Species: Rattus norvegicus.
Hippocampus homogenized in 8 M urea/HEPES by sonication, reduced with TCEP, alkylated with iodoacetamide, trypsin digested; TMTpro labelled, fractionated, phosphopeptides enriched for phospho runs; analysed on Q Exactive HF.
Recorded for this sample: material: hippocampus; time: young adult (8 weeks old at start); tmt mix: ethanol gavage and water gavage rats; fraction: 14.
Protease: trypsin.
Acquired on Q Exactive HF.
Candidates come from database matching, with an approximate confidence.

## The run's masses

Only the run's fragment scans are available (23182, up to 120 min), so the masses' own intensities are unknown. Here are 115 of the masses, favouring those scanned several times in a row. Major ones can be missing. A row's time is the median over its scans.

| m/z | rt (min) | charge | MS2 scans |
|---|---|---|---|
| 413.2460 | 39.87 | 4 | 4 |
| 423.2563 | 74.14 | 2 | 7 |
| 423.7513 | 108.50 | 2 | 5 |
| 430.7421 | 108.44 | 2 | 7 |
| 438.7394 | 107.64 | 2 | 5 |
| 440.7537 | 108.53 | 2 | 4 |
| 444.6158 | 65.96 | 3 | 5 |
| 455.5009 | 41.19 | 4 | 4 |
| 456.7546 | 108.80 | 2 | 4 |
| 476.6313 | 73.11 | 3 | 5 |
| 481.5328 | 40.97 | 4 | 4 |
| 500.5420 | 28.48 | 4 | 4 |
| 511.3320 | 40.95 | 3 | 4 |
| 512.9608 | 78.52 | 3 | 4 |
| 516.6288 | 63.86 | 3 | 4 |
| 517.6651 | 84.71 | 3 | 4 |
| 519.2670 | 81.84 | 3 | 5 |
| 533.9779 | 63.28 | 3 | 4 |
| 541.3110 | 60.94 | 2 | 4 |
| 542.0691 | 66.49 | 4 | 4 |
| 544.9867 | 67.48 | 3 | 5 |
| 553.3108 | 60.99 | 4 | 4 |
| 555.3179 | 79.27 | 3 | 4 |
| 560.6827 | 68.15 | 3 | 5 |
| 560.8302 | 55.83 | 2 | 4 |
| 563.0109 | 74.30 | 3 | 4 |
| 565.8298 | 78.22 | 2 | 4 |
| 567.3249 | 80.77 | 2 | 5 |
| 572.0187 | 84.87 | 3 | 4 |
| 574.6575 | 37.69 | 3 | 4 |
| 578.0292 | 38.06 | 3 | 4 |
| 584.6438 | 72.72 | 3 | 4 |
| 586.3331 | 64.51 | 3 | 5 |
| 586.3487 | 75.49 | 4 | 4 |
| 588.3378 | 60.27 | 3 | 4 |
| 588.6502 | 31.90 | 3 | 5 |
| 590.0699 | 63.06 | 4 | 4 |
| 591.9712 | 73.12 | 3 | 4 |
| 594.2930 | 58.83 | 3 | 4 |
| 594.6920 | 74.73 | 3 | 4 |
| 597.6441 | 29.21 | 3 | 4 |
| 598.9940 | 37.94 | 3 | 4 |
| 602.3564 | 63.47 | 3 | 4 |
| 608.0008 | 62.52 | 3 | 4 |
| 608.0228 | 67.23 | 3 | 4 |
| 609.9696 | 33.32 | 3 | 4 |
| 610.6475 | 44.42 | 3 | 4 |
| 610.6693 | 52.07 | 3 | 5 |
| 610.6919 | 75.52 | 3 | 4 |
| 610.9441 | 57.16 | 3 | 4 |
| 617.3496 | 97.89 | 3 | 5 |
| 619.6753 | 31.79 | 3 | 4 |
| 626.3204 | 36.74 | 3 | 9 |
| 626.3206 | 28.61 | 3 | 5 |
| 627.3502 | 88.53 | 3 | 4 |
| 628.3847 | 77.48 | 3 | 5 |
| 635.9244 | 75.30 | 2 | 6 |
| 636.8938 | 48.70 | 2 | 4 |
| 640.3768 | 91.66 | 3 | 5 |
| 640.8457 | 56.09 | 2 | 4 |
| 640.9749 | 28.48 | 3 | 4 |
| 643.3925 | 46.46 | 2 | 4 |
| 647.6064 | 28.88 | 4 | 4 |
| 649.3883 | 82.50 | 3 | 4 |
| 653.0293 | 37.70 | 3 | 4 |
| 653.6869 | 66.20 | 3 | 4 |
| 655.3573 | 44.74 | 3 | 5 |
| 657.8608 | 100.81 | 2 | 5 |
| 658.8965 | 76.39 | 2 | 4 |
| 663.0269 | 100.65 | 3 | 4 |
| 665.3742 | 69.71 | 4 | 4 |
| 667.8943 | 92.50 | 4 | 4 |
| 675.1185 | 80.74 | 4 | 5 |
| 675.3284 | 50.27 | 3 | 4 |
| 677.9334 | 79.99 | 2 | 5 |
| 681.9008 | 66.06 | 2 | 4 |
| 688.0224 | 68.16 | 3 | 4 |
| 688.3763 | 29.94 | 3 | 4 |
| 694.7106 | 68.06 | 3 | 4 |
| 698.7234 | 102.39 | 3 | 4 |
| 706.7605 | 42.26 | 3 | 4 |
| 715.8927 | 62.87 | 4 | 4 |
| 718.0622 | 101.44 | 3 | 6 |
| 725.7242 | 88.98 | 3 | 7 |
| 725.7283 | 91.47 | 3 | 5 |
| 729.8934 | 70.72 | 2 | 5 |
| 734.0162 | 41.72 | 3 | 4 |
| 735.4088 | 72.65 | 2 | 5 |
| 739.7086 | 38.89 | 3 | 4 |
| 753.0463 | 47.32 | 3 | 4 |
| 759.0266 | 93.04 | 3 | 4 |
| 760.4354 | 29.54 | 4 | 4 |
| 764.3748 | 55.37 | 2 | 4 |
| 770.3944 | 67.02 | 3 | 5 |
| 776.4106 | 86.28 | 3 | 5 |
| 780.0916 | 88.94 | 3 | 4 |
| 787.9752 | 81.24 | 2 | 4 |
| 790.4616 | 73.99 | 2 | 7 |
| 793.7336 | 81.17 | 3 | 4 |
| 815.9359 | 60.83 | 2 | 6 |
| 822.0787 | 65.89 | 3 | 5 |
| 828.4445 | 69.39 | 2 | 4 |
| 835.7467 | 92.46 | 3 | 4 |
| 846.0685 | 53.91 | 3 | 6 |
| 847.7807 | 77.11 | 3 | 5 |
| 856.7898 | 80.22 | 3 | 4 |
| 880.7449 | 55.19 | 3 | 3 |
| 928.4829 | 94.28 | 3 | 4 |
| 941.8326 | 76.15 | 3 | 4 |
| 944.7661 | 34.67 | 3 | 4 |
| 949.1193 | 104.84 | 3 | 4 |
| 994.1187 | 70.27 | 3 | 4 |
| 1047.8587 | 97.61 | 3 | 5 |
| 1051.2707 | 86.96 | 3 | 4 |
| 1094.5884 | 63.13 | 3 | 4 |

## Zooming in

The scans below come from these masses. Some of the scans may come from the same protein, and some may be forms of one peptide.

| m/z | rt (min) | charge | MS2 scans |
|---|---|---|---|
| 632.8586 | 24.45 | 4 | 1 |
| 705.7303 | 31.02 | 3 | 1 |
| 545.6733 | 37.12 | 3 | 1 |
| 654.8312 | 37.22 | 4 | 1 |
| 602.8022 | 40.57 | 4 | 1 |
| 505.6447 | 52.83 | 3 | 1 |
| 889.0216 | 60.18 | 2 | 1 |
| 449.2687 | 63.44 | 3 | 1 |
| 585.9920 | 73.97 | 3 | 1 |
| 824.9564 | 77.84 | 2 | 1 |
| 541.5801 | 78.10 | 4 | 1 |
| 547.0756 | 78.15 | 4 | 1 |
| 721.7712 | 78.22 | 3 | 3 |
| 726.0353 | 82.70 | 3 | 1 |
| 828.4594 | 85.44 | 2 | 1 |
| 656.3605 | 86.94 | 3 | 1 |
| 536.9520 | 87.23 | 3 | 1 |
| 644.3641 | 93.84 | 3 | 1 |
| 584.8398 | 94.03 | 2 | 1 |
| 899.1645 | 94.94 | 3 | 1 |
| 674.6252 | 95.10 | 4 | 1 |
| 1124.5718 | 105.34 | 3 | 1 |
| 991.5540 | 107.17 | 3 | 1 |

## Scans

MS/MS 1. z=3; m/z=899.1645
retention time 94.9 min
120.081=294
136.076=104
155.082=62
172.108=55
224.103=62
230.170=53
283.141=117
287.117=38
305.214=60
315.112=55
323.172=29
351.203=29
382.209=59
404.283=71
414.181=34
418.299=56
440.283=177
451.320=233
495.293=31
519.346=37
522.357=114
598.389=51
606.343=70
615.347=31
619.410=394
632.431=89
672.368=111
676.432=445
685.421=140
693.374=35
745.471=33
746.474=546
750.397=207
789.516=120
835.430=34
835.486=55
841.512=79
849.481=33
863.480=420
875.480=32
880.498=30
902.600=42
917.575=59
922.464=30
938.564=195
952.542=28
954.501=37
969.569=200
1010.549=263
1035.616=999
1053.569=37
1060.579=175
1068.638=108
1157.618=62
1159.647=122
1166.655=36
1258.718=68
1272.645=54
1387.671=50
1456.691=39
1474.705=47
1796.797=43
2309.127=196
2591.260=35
Identified fragments: 120.081 = imm. F, 155.082 = internal PG, 305.214 = tag ion, 315.112 = internal PGC(cam), 351.203 = internal PPGV, 382.209 = internal INPG, 414.181 = internal PGC(cam)V, 418.299 = b1, 451.320 = y1, 519.346 = b2, 598.389 = y2, 632.431 = b3, 685.421 = y3, 746.474 = b4, 841.512 = y5, 938.564 = y6, 1035.616 = y7, 1060.579 = b7, 1159.647 = b8, 1166.655 = y8, 1258.718 = b9
Best hit: (tmtpro)-ITINPGC(cam)VVVDGMPPGVSFK(tmtpro) (0.99)
From: General transcription factor II-I (Gtf2i, Q5U2Y1)

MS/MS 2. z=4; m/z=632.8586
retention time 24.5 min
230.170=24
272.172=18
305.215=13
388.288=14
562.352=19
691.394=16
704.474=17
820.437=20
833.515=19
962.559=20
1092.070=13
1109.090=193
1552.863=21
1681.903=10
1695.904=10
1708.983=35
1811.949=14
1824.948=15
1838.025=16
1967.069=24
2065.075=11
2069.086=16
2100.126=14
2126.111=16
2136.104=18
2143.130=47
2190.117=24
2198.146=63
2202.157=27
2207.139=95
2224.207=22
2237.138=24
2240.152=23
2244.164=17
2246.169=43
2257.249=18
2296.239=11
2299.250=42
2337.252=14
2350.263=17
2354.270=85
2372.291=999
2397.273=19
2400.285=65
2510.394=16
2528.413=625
Identified fragments: 272.172 = y2, 305.215 = tag ion, 562.352 = b2, 691.394 = b3, 704.474 = y3, 820.437 = b4, 833.515 = y4, 962.559 = y5, 1695.904 = b9, 1708.983 = y9, 1824.948 = b10, 1838.025 = y10, 1967.069 = y11, 2257.249 = b11, 2528.413 = prec
Best hit: (tmtpro)-KEEEGQK(tmtpro)EEEK(tmtpro)PR (0.50); or K(tmtpro)EEEGQK(tmtpro)EEEK(tmtpro)PR (0.35)
The site of the modification is ambiguous.
From: PC4 and SFRS1-interacting protein (Psip1, Q812D1)

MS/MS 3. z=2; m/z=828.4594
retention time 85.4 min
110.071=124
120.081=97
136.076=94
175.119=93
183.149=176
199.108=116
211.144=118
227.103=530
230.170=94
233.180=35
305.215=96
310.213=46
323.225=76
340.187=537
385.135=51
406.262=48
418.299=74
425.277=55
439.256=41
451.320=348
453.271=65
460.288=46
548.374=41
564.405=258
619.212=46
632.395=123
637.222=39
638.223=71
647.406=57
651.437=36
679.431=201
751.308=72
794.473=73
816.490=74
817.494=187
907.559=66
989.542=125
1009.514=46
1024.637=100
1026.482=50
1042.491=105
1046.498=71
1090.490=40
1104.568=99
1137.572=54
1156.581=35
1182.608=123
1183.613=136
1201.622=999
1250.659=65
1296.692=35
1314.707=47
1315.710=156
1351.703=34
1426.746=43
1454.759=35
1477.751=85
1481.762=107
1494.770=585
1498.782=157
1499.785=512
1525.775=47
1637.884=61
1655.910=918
Identified fragments: 120.081 = imm. F, 175.119 = y1, 305.215 = tag ion, 406.262 = b1, 460.288 = y4, 647.406 = b3, 794.473 = b4, 907.559 = b5, 1009.514 = y8, 1137.572 = y9, 1250.659 = y10, 1655.910 = prec
Best hit: (tmtpro)-TLQFIC(cam)ETLAR (0.90)
From: Protein SERAC1 (Serac1, A0ABK0L0E4)

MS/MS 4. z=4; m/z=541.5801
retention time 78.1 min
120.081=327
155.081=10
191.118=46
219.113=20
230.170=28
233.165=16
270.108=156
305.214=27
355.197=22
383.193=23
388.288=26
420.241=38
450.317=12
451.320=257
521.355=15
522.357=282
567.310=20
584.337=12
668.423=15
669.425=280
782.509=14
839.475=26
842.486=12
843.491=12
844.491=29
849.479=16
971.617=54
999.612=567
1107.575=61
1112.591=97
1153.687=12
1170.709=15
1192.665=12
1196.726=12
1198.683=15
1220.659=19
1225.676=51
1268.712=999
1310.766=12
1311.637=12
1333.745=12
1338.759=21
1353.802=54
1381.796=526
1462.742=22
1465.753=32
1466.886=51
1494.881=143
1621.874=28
Identified fragments: 120.081 = imm. F, 155.081 = internal PG, 191.118 = internal FA-CO, 219.113 = internal FA, 270.108 = internal PGD, 305.214 = tag ion, 383.193 = internal PGDL, 420.241 = b1, 451.320 = y1, 522.357 = y2, 567.310 = b2, 669.425 = y3, 782.509 = y4, 971.617 = a3, 999.612 = b3, 1153.687 = b5, 1268.712 = b6, 1353.802 = a7, 1381.796 = b7, 1466.886 = a8, 1494.881 = b8
Best hit: (tmtpro)-DFK(tmtpro)PGDLIFAK(tmtpro) (0.99)
From: PC4 and SFRS1-interacting protein (Psip1, Q812D1)

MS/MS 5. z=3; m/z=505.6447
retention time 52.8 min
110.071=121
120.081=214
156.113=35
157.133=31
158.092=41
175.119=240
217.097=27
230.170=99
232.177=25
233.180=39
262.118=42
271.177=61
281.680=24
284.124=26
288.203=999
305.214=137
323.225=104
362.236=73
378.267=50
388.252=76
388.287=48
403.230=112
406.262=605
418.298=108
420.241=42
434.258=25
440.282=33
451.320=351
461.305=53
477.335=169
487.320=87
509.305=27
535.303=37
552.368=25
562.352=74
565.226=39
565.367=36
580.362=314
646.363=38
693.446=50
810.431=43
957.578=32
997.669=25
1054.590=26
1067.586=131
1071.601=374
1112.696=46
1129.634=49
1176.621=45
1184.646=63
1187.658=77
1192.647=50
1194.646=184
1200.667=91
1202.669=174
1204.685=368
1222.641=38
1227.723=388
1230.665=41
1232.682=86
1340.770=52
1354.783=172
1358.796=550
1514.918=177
Identified fragments: 120.081 = imm. F, 158.092 = y1-NH3, 175.119 = y1, 271.177 = y2-NH3, 288.203 = y2, 305.214 = tag ion, 403.230 = y3, 418.298 = b1, 565.367 = b2, 810.431 = internal FK(tmtpro)DD, 997.669 = b3, 1112.696 = b4, 1227.723 = b5, 1514.918 = prec
Best hit: (tmtpro)-LFK(tmtpro)DDIR (0.98)
From: SUMO-activating enzyme subunit 2 (Uba2, B1WC32)

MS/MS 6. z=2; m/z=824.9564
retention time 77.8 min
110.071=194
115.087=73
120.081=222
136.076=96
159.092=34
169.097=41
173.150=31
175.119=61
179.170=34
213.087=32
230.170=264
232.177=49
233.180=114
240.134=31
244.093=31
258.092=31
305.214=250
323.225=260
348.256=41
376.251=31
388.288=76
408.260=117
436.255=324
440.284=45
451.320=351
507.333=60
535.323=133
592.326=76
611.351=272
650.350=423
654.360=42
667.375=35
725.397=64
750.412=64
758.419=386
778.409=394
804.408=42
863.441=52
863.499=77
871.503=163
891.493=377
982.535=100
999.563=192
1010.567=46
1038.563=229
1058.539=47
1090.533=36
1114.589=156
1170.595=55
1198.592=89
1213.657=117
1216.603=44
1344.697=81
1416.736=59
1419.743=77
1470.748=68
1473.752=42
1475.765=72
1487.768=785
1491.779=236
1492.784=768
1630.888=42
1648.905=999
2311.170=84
Identified fragments: 120.081 = imm. F, 244.093 = internal DQ, 305.214 = tag ion, 408.260 = a1, 436.255 = b1, 451.320 = y1, 507.333 = a2, 535.323 = b2, 611.351 = y2, 650.350 = b3, 750.412 = a4, 758.419 = y3, 778.409 = b4, 863.499 = a5, 871.503 = y4, 891.493 = b5, 982.535 = y5-NH3, 999.563 = y5, 1010.567 = a6, 1038.563 = b6, 1114.589 = y6, 1170.595 = a7, 1198.592 = b7, 1213.657 = y7, 1648.905 = prec
Best hit: (tmtpro)-MVDQLFC(cam)K(tmtpro) (0.99)
From: General transcription factor II-I (Gtf2i, Q5U2Y1)

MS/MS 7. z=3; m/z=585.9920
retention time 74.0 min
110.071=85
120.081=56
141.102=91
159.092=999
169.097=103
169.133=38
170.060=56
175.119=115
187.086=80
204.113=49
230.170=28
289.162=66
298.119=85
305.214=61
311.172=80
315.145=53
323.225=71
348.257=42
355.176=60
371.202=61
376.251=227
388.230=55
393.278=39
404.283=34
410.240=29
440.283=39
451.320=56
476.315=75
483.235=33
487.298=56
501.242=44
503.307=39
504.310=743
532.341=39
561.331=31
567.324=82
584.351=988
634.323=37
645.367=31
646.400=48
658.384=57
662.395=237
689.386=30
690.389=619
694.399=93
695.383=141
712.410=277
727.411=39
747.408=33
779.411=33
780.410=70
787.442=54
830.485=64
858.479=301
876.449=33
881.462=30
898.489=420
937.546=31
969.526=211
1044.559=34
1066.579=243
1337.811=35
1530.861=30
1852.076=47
Identified fragments: 141.102 = internal PA-CO, 159.092 = imm. W, 169.097 = internal PA, 175.119 = y1, 305.214 = tag ion, 311.172 = internal PVN, 315.145 = internal QW, 348.257 = a1, 355.176 = internal WPA, 371.202 = y3-NH3, 376.251 = b1, 388.230 = y3, 410.240 = internal PVNV, 476.315 = a2, 483.235 = internal QWPA, 487.298 = y4, 504.310 = b2, 567.324 = y5-NH3, 584.351 = y5, 662.395 = a3, 690.389 = b3, 695.383 = y6-NH3, 712.410 = y6, 787.442 = b4, 830.485 = a5, 858.479 = b5, 881.462 = y7-NH3, 898.489 = y7, 969.526 = y8, 1044.559 = b6, 1066.579 = y9
Best hit: (tmtpro)-AQWPAWQPVNVR (0.99)
From: Spondin-1 (rCG_39552, A6I893)

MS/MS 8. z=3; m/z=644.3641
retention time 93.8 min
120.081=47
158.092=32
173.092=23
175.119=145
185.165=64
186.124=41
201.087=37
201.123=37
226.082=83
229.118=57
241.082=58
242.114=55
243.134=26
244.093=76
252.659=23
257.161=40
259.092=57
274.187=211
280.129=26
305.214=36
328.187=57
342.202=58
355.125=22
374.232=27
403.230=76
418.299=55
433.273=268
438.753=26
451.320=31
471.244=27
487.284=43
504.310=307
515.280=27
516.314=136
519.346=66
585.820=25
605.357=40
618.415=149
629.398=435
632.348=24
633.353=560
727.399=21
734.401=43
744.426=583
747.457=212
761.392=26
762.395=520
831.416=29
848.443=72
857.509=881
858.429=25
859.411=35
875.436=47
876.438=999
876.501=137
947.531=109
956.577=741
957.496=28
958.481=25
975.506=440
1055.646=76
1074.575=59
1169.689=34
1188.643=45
Identified fragments: 158.092 = y1-NH3, 173.092 = internal AE-CO, 175.119 = y1, 201.087 = internal AE, 201.123 = internal ID-CO, 226.082 = internal EN-H2O, 229.118 = internal ID, 241.082 = internal EE-H2O, 243.134 = internal LE, 244.093 = internal EN, 257.161 = y2-NH3, 259.092 = internal EE, 274.187 = y2, 305.214 = tag ion, 328.187 = internal VID, 342.202 = internal IDI, 403.230 = y3, 433.273 = b1, 471.244 = internal DILE, 487.284 = b2-NH3, 504.310 = b2, 516.314 = y4, 605.357 = a3, 629.398 = y5, 633.353 = b3, 727.399 = y6-NH3, 734.401 = a4, 744.426 = y6, 762.395 = b4, 848.443 = a5, 857.509 = y7, 858.429 = b5-H2O, 859.411 = b5-NH3, 876.438 = b5, 956.577 = y8, 957.496 = b6-H2O, 958.481 = b6-NH3, 975.506 = b6, 1055.646 = y9, 1074.575 = b7, 1169.689 = y10
Best hit: (tmtpro)-QAEENVVIDILEVR (0.99)
From: Sortilin-related VPS10 domain containing receptor 2 (Sorcs2, D3ZW09)

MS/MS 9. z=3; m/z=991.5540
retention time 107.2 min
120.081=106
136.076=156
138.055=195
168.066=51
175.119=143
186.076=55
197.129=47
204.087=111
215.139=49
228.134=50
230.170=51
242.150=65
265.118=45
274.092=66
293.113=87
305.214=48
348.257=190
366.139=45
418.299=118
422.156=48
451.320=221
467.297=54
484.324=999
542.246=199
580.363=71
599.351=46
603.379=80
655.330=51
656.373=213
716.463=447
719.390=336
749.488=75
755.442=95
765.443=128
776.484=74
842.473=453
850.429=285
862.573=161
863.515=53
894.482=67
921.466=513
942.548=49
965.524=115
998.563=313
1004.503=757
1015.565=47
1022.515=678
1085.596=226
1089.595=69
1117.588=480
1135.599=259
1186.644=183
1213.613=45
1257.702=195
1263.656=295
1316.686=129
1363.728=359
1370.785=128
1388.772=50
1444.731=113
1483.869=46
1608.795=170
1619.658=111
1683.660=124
Identified fragments: 120.081 = imm. F, 136.076 = imm. Y, 305.214 = tag ion, 451.320 = y1, 580.363 = y2, 603.379 = b3, 716.463 = b4, 765.443 = y4, 894.482 = y5, 965.524 = y6, 1257.702 = b9, 1370.785 = b10, 1483.869 = b11
Best hit: (tmtpro)-QGLLPSLEDLLFYTIAEGQEK(tmtpro) (0.99)
From: Glutaminase kidney isoform, mitochondrial (Gls, P13264)

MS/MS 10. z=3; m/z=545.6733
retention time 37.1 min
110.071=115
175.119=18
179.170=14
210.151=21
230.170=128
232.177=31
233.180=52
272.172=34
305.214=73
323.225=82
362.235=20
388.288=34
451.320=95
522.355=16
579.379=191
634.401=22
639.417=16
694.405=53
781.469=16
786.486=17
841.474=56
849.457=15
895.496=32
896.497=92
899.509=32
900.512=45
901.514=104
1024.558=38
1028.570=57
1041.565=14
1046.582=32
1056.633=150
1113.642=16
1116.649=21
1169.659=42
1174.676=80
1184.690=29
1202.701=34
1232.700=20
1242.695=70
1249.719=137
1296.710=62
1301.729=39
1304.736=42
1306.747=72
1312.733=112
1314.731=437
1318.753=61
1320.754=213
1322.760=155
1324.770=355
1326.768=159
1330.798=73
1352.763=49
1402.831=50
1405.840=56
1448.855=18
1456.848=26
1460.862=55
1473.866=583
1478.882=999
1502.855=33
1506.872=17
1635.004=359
Identified fragments: 305.214 = tag ion, 362.235 = b1, 451.320 = y1, 522.355 = y2, 579.379 = y3, 694.405 = y4, 841.474 = y5, 1056.633 = b4, 1184.690 = b6, 1635.004 = prec
Best hit: (tmtpro)-GK(tmtpro)FDGAK(tmtpro) (0.90)
From: High mobility group box 3 like 1 (Hmgb3, A0A0G2JVF5)

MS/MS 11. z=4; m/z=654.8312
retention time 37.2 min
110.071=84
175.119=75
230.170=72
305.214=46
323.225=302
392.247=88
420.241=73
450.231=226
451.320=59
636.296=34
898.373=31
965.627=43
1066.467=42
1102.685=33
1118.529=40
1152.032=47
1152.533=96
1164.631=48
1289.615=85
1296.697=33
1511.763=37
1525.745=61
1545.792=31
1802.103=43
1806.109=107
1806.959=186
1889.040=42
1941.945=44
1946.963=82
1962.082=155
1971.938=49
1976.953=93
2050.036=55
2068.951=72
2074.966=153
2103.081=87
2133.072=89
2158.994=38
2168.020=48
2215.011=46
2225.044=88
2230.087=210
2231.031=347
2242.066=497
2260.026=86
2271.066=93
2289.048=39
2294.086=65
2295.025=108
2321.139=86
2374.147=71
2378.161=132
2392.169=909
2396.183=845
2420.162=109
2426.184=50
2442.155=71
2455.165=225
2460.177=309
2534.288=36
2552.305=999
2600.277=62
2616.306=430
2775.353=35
Identified fragments: nothing assigned
Best hit: none found

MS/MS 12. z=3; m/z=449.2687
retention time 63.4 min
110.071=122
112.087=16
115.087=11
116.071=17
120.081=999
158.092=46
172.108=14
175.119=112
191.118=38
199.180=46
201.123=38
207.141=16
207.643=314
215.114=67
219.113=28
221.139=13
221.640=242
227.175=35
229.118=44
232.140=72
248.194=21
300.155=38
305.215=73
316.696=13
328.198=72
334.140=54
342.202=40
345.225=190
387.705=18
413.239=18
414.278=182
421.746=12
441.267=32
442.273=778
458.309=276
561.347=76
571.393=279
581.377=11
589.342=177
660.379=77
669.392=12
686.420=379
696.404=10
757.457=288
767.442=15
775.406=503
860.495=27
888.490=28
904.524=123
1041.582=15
Identified fragments: 110.071 = imm. H, 112.087 = imm. R-NH3, 120.081 = imm. F, 158.092 = y1-NH3, 175.119 = y1, 191.118 = internal FA-CO, 199.180 = internal II-CO, 201.123 = internal DI-CO, 215.114 = y2-NH3, 219.113 = internal FA, 221.640 = b1(2+), 227.175 = internal II, 229.118 = internal DI, 232.140 = y2, 300.155 = internal ADI, 305.215 = tag ion, 328.198 = y3-NH3, 334.140 = internal FAD, 342.202 = internal DII, 345.225 = y3, 413.239 = internal ADII, 414.278 = a1, 442.273 = b1, 458.309 = y4, 561.347 = a2, 571.393 = y5, 589.342 = b2, 660.379 = b3, 669.392 = y6-NH3, 686.420 = y6, 757.457 = y7, 775.406 = b4, 860.495 = a5, 888.490 = b5, 904.524 = y8
Best hit: (tmtpro)-HFADIILGR (0.99)
From: ADP-ribosyl cyclase/cyclic ADP-ribose hydrolase 1 (Cd38, Q64244)

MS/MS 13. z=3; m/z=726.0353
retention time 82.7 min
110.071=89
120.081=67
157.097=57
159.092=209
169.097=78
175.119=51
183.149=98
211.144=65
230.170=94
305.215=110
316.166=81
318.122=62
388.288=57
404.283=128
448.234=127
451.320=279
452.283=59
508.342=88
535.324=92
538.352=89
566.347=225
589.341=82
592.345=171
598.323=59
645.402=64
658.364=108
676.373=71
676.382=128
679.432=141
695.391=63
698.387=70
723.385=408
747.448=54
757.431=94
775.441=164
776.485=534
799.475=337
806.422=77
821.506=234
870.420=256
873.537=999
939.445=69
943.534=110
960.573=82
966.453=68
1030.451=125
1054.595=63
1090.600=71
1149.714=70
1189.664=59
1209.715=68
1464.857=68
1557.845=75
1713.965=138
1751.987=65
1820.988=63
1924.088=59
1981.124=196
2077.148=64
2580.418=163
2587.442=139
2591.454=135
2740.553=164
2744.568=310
Identified fragments: 159.092 = imm. W, 183.149 = internal PL-CO, 211.144 = internal PL, 305.215 = tag ion, 404.283 = b1, 451.320 = y1, 535.324 = b2, 566.347 = y2, 592.345 = b3, 679.432 = y3, 695.391 = a4, 723.385 = b4, 776.485 = y4, 806.422 = b5-CH4SO, 870.420 = b5, 873.537 = y5, 943.534 = y6-NH3, 960.573 = y6, 966.453 = b6-CH4SO, 1030.451 = b6
Best hit: (tmtpro)-VMGMM(ox)C(cam)WSPPLDK(tmtpro) (0.98)
From: Glutaminase kidney isoform, mitochondrial (Gls, P13264)

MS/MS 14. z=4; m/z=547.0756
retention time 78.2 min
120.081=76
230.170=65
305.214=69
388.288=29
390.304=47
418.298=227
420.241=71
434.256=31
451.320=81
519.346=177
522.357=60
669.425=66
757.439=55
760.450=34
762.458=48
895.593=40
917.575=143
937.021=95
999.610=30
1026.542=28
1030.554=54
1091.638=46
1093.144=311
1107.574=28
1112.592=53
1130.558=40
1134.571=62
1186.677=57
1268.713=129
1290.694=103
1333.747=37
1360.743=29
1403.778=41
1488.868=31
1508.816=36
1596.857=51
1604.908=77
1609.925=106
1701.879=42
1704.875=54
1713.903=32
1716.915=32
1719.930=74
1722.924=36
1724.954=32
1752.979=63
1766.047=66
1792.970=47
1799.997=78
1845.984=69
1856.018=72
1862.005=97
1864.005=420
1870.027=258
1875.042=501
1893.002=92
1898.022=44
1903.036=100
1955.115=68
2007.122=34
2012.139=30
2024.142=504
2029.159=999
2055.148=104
Identified fragments: 120.081 = imm. F, 305.214 = tag ion, 420.241 = b1, 451.320 = y1, 522.357 = y2, 669.425 = y3, 895.593 = y5, 999.610 = b3, 1093.144 = prec(2+), 1186.677 = y8, 1290.694 = b6, 1403.778 = b7, 1766.047 = y10
Best hit: (tmtpro)-DFK(tmtpro)PGDLIFAK(tmtpro), carrying a sodium ion in place of a proton (+21.982 Da) at an undetermined site (0.40); or something else (0.60)
From: PC4 and SFRS1-interacting protein (Psip1, Q812D1), if the peptide is right

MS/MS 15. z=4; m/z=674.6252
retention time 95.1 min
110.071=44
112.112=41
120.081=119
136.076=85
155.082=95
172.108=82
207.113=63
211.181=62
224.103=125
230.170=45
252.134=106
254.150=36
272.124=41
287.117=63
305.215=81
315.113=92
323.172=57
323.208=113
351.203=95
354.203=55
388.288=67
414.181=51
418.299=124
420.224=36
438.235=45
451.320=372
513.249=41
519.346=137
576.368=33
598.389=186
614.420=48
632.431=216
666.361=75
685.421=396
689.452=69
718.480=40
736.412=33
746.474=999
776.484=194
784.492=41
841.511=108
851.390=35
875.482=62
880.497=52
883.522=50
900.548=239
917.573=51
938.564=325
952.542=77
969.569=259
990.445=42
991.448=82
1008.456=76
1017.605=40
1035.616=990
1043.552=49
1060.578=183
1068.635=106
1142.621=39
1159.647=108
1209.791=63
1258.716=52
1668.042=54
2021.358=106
Same neutral mass as scan 1, in a different charge state and at about the same time. Recurring here: that scan's b8, b9, y1, y2, y3, y5, y6 and y7.
Identified fragments: 120.081 = imm. F, 155.082 = internal PG, 252.134 = internal PPG, 254.150 = internal PGV, 272.124 = internal VDG, 305.215 = tag ion, 315.113 = internal PGC(cam), 351.203 = internal PPGV, 414.181 = internal PGC(cam)V, 418.299 = b1, 438.235 = internal PPGVS, 451.320 = y1, 513.249 = internal PGC(cam)VV, 519.346 = b2, 598.389 = y2, 614.420 = b3-H2O, 632.431 = b3, 685.421 = y3, 718.480 = a4, 746.474 = b4, 784.492 = y4, 841.511 = y5, 883.522 = b6-NH3, 900.548 = b6, 938.564 = y6, 1017.605 = y7-H2O, 1035.616 = y7, 1043.552 = b7-NH3, 1060.578 = b7, 1142.621 = b8-NH3, 1159.647 = b8, 1258.716 = b9
Best hit: (tmtpro)-ITINPGC(cam)VVVDGMPPGVSFK(tmtpro) (0.99)
From: General transcription factor II-I (Gtf2i, Q5U2Y1)

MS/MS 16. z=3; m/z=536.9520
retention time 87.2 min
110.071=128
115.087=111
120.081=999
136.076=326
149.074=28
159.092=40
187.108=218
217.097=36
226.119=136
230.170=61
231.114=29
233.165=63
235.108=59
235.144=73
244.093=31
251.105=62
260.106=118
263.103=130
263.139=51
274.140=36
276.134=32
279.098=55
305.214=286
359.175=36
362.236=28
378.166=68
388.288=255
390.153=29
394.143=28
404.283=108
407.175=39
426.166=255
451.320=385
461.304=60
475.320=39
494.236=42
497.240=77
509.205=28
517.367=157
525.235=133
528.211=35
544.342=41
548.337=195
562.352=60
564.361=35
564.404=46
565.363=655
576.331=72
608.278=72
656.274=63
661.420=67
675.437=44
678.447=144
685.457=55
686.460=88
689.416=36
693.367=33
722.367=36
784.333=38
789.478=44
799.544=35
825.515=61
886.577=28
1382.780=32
Identified fragments: 120.081 = imm. F, 136.076 = imm. Y, 235.108 = a2, 235.144 = internal YV-CO, 251.105 = internal DY-CO, 260.106 = internal MQ, 263.103 = b2, 263.139 = internal YV, 276.134 = internal QF, 279.098 = internal DY, 305.214 = tag ion, 359.175 = internal VMQ, 378.166 = internal DYV, 407.175 = internal MQF, 426.166 = b3, 451.320 = y1, 497.240 = a4, 509.205 = internal DYVM, 525.235 = b4, 548.337 = y2-NH3, 565.363 = y2, 656.274 = b5, 661.420 = y3-NH3, 678.447 = y3, 784.333 = b6, 825.515 = y4
Best hit: FDYVMQFLNK(tmtpro) (0.99)
From: Glutaminase kidney isoform, mitochondrial (Gls, P13264)

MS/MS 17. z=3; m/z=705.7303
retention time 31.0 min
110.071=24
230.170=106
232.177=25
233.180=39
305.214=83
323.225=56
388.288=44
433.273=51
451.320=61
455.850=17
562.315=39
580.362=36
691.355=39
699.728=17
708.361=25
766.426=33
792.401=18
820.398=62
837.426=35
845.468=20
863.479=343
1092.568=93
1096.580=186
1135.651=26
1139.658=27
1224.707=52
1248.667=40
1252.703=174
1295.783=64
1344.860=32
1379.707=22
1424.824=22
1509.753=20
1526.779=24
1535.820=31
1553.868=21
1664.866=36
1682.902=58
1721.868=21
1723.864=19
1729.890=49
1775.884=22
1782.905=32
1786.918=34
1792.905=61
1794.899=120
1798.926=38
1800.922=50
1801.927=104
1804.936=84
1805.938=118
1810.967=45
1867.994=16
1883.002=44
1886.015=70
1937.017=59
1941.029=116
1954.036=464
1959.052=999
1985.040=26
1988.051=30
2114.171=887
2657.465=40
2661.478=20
Identified fragments: 305.214 = tag ion, 433.273 = b1, 451.320 = y1, 562.315 = b2, 580.362 = y2, 691.355 = b3, 699.728 = prec-H2O(3+), 766.426 = y4, 792.401 = a4, 820.398 = b4, 845.468 = y5-H2O, 863.479 = y5, 1224.707 = a5, 1252.703 = b5, 1295.783 = y6, 1424.824 = y7, 1535.820 = b8, 1553.868 = y8, 1664.866 = b9, 1682.902 = y9
Best hit: (tmtpro)-QEEEK(tmtpro)PGEEK(tmtpro) (0.99)
From: Pre-mRNA-processing factor 17 (Cdc40, B2RYC1)

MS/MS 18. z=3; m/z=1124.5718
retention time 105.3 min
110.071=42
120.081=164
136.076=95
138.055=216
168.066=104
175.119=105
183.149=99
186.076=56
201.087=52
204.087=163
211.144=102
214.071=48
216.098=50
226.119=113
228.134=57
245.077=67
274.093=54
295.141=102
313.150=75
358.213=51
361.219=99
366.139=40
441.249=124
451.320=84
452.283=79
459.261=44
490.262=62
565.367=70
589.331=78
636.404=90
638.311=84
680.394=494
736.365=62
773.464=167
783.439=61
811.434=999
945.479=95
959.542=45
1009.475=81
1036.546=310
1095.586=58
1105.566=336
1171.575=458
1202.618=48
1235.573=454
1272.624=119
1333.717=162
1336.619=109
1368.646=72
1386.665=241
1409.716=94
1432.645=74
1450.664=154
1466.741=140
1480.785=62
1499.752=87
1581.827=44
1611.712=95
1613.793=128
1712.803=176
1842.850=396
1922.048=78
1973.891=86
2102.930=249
Identified fragments: 120.081 = imm. F, 175.119 = y1, 183.149 = internal PL-CO, 211.144 = internal PL, 216.098 = internal QS, 226.119 = internal PQ, 228.134 = internal LN, 295.141 = internal PQS-H2O, 313.150 = internal PQS, 358.213 = internal PLF, 361.219 = y3, 452.283 = b1, 459.261 = internal PLFT, 490.262 = y4, 565.367 = b2, 589.331 = y5, 680.394 = b3, 736.365 = y6, 783.439 = a4, 811.434 = b4, 945.479 = y8-CH4SO, 1009.475 = y8, 1036.546 = b6, 1105.566 = b7-H2O, 1171.575 = y10-CH4SO, 1202.618 = b8-H2O, 1235.573 = y10, 1272.624 = y22-NH3(2+), 1333.717 = b9, 1336.619 = y11, 1386.665 = y12-CH4SO, 1432.645 = y12-H2O, 1450.664 = y12, 1480.785 = b10, 1499.752 = y13-CH4SO, 1581.827 = b11, 1613.793 = y14-CH4SO, 1922.048 = b14
Best hit: (tmtpro)-FLDMPQSPLFTLNLNTPESWM(ox)VESVR (0.99)
From: UDP-glucose:glycoprotein glucosyltransferase 1 (Uggt1, Q9JLA3)

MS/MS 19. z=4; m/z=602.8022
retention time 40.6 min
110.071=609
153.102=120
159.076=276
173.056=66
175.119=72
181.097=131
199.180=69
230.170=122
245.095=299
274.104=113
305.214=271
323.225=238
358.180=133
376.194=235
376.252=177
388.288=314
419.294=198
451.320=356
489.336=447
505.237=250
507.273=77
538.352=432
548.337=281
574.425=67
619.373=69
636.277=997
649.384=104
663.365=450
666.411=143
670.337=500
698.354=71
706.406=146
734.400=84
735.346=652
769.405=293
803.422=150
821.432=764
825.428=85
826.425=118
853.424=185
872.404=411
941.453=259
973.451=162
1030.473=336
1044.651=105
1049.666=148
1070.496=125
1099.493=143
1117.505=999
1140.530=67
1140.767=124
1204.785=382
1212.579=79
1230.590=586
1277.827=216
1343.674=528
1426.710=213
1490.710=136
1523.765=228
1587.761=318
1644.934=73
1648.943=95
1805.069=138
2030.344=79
Identified fragments: 110.071 = imm. H, 159.076 = b2, 175.119 = y1, 245.095 = internal PM(ox), 274.104 = b3, 305.214 = tag ion, 358.180 = y4-H2O, 376.194 = y4, 505.237 = y5, 548.337 = internal DK(tmtpro), 619.373 = internal ADK(tmtpro), 636.277 = y6, 663.365 = internal DK(tmtpro)D, 706.406 = b4, 734.400 = internal ADK(tmtpro)D, 735.346 = y7, 803.422 = b5-H2O, 821.432 = b5, 872.404 = y8, 973.451 = y9, 1030.473 = y10, 1099.493 = y11-H2O, 1117.505 = y11, 1212.579 = y12-H2O, 1230.590 = y12, 1343.674 = y13, 1426.710 = y14-CH4SO, 1490.710 = y14, 1523.765 = y15-CH4SO, 1587.761 = y15
Best hit: SADK(tmtpro)DPM(ox)LLSGTHVMEGSGR (0.85); or SADK(tmtpro)DP(ox)MLLSGTHVMEGSGR (0.15)
The site of the modification is ambiguous.
From: Plasma membrane calcium-transporting ATPase 3 (Atp2b3, Q64568)

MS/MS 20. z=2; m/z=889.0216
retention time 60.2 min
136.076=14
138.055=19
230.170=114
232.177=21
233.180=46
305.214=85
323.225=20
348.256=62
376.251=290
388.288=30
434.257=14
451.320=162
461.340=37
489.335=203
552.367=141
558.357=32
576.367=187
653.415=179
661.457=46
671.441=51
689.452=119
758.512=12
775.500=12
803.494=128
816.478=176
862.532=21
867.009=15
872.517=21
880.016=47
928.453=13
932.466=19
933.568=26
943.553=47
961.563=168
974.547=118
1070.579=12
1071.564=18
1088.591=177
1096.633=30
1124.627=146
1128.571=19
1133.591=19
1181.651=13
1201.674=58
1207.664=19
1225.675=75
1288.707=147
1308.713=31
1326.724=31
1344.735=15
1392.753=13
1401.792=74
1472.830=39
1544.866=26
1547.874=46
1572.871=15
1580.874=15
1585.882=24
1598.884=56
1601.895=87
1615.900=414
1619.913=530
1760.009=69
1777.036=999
Identified fragments: 136.076 = imm. Y, 305.214 = tag ion, 348.256 = a1, 376.251 = b1, 451.320 = y1, 461.340 = a2, 489.335 = b2, 552.367 = y2, 558.357 = b3-H2O, 576.367 = b3, 653.415 = y3, 661.457 = a4, 671.441 = b4-H2O, 689.452 = b4, 775.500 = a5, 803.494 = b5, 816.478 = y4, 872.517 = b6-H2O, 880.016 = prec-H2O(2+), 933.568 = a7, 943.553 = b7-H2O, 961.563 = b7, 974.547 = y6, 1070.579 = y7-H2O, 1071.564 = y7-NH3, 1088.591 = y7, 1096.633 = a8, 1124.627 = b8, 1201.674 = y8, 1207.664 = b9-H2O, 1225.675 = b9, 1288.707 = y9, 1308.713 = b10-H2O, 1326.724 = b10, 1401.792 = y10, 1777.036 = prec
Best hit: (tmtpro)-AISINSAYTTK(tmtpro) (0.99)
From: Plasma membrane calcium-transporting ATPase 3 (Atp2b3, Q64568)

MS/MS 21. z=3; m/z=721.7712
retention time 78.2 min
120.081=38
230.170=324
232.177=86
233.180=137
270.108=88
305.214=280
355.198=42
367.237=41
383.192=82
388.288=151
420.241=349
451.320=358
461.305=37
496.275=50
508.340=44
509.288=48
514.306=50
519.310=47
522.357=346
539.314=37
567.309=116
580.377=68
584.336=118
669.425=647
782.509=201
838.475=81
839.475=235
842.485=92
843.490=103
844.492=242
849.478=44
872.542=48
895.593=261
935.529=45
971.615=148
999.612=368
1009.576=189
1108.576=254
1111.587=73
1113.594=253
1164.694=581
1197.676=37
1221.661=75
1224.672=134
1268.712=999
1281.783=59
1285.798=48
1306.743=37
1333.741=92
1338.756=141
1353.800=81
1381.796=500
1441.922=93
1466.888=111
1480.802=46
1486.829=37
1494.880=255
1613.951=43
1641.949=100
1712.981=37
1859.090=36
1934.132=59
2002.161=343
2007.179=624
The same neutral mass as scan 4, in a different charge state and at about the same time. Shared peaks include scan 4's b3, b6, b7, b8, y1, y2, y3 and y4.
Identified fragments: 120.081 = imm. F, 270.108 = internal PGD, 305.214 = tag ion, 383.192 = internal PGDL, 420.241 = b1, 451.320 = y1, 496.275 = internal PGDLI, 522.357 = y2, 539.314 = a2, 567.309 = b2, 580.377 = internal FK(tmtpro), 669.425 = y3, 782.509 = y4, 872.542 = y10(2+), 895.593 = y5, 971.615 = a3, 999.612 = b3, 1164.694 = y8, 1268.712 = b6, 1353.800 = a7, 1381.796 = b7, 1466.888 = a8, 1494.880 = b8, 1613.951 = a9, 1641.949 = b9, 1712.981 = b10
Best hit: (tmtpro)-DFK(tmtpro)PGDLIFAK(tmtpro) (0.99)
From: PC4 and SFRS1-interacting protein (Psip1, Q812D1)

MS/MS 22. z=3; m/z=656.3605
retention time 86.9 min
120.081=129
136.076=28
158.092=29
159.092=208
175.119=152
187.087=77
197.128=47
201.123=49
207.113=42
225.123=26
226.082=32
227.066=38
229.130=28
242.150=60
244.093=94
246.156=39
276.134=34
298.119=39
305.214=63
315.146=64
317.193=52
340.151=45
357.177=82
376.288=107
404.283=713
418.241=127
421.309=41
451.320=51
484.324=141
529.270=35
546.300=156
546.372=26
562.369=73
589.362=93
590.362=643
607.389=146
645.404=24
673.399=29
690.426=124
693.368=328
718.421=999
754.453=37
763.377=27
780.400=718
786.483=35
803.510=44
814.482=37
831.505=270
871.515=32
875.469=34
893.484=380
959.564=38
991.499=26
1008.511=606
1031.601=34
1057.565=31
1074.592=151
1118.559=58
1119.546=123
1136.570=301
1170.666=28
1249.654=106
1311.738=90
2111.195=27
Identified fragments: 120.081 = imm. F, 158.092 = y1-NH3, 159.092 = imm. W, 175.119 = y1, 201.123 = internal LS, 229.130 = y2-NH3, 242.150 = internal QL, 244.093 = internal QD, 246.156 = y2, 276.134 = internal FQ, 305.214 = tag ion, 315.146 = internal WQ, 317.193 = y3, 357.177 = internal LQD, 376.288 = a1, 404.283 = b1, 418.241 = y4, 529.270 = y5-NH3, 546.300 = y5, 562.369 = a2, 590.362 = b2, 690.426 = a3, 693.368 = y6, 718.421 = b3, 763.377 = y7-NH3, 780.400 = y7, 803.510 = a4, 814.482 = b4-NH3, 831.505 = b4, 875.469 = y8-H2O, 893.484 = y8, 959.564 = b5, 1008.511 = y9, 1057.565 = b6-NH3, 1074.592 = b6, 1118.559 = y10-H2O, 1119.546 = y10-NH3, 1136.570 = y10, 1249.654 = y11
Best hit: (tmtpro)-VWQLQDLSFQTAAR (0.99)
From: UDP-glucose:glycoprotein glucosyltransferase 1 (Uggt1, Q9JLA3)

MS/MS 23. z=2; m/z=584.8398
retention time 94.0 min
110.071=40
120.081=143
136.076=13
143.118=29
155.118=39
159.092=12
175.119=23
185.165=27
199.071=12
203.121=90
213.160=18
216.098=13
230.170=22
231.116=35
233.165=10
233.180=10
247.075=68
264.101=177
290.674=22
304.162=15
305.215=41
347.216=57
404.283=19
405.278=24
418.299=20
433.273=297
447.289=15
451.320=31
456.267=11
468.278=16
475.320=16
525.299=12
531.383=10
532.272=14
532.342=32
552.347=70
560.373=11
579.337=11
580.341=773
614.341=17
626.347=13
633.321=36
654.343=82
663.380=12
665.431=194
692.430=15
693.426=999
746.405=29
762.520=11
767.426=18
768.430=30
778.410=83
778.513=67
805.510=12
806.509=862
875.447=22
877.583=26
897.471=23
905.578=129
Identified fragments: 120.081 = imm. F, 185.165 = internal LV-CO, 203.121 = internal VM-CO, 213.160 = internal LV, 231.116 = internal VM, 247.075 = y2-NH3, 264.101 = y2, 305.215 = tag ion, 405.278 = a1, 433.273 = b1, 552.347 = a2, 580.341 = b2, 665.431 = a3, 693.426 = b3, 778.513 = a4, 806.509 = b4, 877.583 = a5, 905.578 = b5
Best hit: (tmtpro)-QFILVMN (0.90)
From: SUMO-activating enzyme subunit 2 (Uba2, B1WC32)

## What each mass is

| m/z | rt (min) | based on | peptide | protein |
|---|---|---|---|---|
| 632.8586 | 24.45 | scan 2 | (tmtpro)-KEEEGQK(tmtpro)EEEK(tmtpro)PR (site uncertain) | Psip1 |
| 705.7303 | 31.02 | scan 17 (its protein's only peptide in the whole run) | (tmtpro)-QEEEK(tmtpro)PGEEK(tmtpro) | Cdc40 (rests on one peptide) |
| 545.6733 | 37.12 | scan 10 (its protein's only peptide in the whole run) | (tmtpro)-GK(tmtpro)FDGAK(tmtpro) | Hmgb3 (rests on one peptide) |
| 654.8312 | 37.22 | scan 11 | no label | - |
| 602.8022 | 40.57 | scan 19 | SADK(tmtpro)DPM(ox)LLSGTHVMEGSGR (site uncertain) | Atp2b3 |
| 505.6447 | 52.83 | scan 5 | (tmtpro)-LFK(tmtpro)DDIR | Uba2 |
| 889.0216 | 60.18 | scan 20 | (tmtpro)-AISINSAYTTK(tmtpro) | Atp2b3 |
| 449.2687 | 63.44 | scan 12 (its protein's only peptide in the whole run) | (tmtpro)-HFADIILGR | Cd38 (rests on one peptide) |
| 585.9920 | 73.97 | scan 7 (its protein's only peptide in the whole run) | (tmtpro)-AQWPAWQPVNVR | Spondin-1 (A6I893) (rests on one peptide) |
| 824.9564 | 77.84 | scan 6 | (tmtpro)-MVDQLFC(cam)K(tmtpro) | Gtf2i |
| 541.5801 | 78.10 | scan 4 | (tmtpro)-DFK(tmtpro)PGDLIFAK(tmtpro) | Psip1 |
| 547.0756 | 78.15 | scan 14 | (tmtpro)-DFK(tmtpro)PGDLIFAK(tmtpro) + a sodium ion in place of a proton (+21.982 Da) (site open) (only a guess) | Psip1, if the peptide is right |
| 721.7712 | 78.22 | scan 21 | (tmtpro)-DFK(tmtpro)PGDLIFAK(tmtpro) | Psip1 |
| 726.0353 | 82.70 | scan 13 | (tmtpro)-VMGMM(ox)C(cam)WSPPLDK(tmtpro) | Gls |
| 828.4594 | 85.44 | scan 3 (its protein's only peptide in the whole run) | (tmtpro)-TLQFIC(cam)ETLAR | Serac1 (rests on one peptide) |
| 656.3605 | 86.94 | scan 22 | (tmtpro)-VWQLQDLSFQTAAR | Uggt1 |
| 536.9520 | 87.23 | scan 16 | FDYVMQFLNK(tmtpro) | Gls |
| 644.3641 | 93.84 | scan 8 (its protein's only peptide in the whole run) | (tmtpro)-QAEENVVIDILEVR | Sorcs2 (rests on one peptide) |
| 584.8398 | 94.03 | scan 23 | (tmtpro)-QFILVMN | Uba2 |
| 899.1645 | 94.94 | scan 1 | (tmtpro)-ITINPGC(cam)VVVDGMPPGVSFK(tmtpro) | Gtf2i |
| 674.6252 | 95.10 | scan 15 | (tmtpro)-ITINPGC(cam)VVVDGMPPGVSFK(tmtpro) | Gtf2i |
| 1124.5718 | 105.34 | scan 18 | (tmtpro)-FLDMPQSPLFTLNLNTPESWM(ox)VESVR | Uggt1 |
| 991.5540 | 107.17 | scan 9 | (tmtpro)-QGLLPSLEDLLFYTIAEGQEK(tmtpro) | Gls |

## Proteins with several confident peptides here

- Scans 1, 6 and 15: 2 peptides of General transcription factor II-I (Gtf2i, Q5U2Y1). These scans cover residues 450-457 and 878-897 of its 979 residues.
- Scans 2, 4 and 21: 2 peptides of PC4 and SFRS1-interacting protein (Psip1, Q812D1). These scans cover residues 4-14 and 232-244 of its 528 residues. Scan 14 may belong here too.
- Scans 5 and 23: 2 peptides of SUMO-activating enzyme subunit 2 (Uba2, B1WC32). These scans cover residues 108-114 and 258-264 of its 639 residues.
- Scans 9, 13 and 16: 3 peptides of Glutaminase kidney isoform, mitochondrial (Gls, P13264). These scans cover residues 138-158, 360-369 and 500-512 of its 674 residues.
- Scans 18 and 22: 2 peptides of UDP-glucose:glycoprotein glucosyltransferase 1 (Uggt1, Q9JLA3). These scans cover residues 320-333 and 1061-1086 of its 1551 residues.
- Scans 19 and 20: 2 peptides of Plasma membrane calcium-transporting ATPase 3 (Atp2b3, Q64568). These scans cover residues 254-273 and 515-525 of its 1258 residues.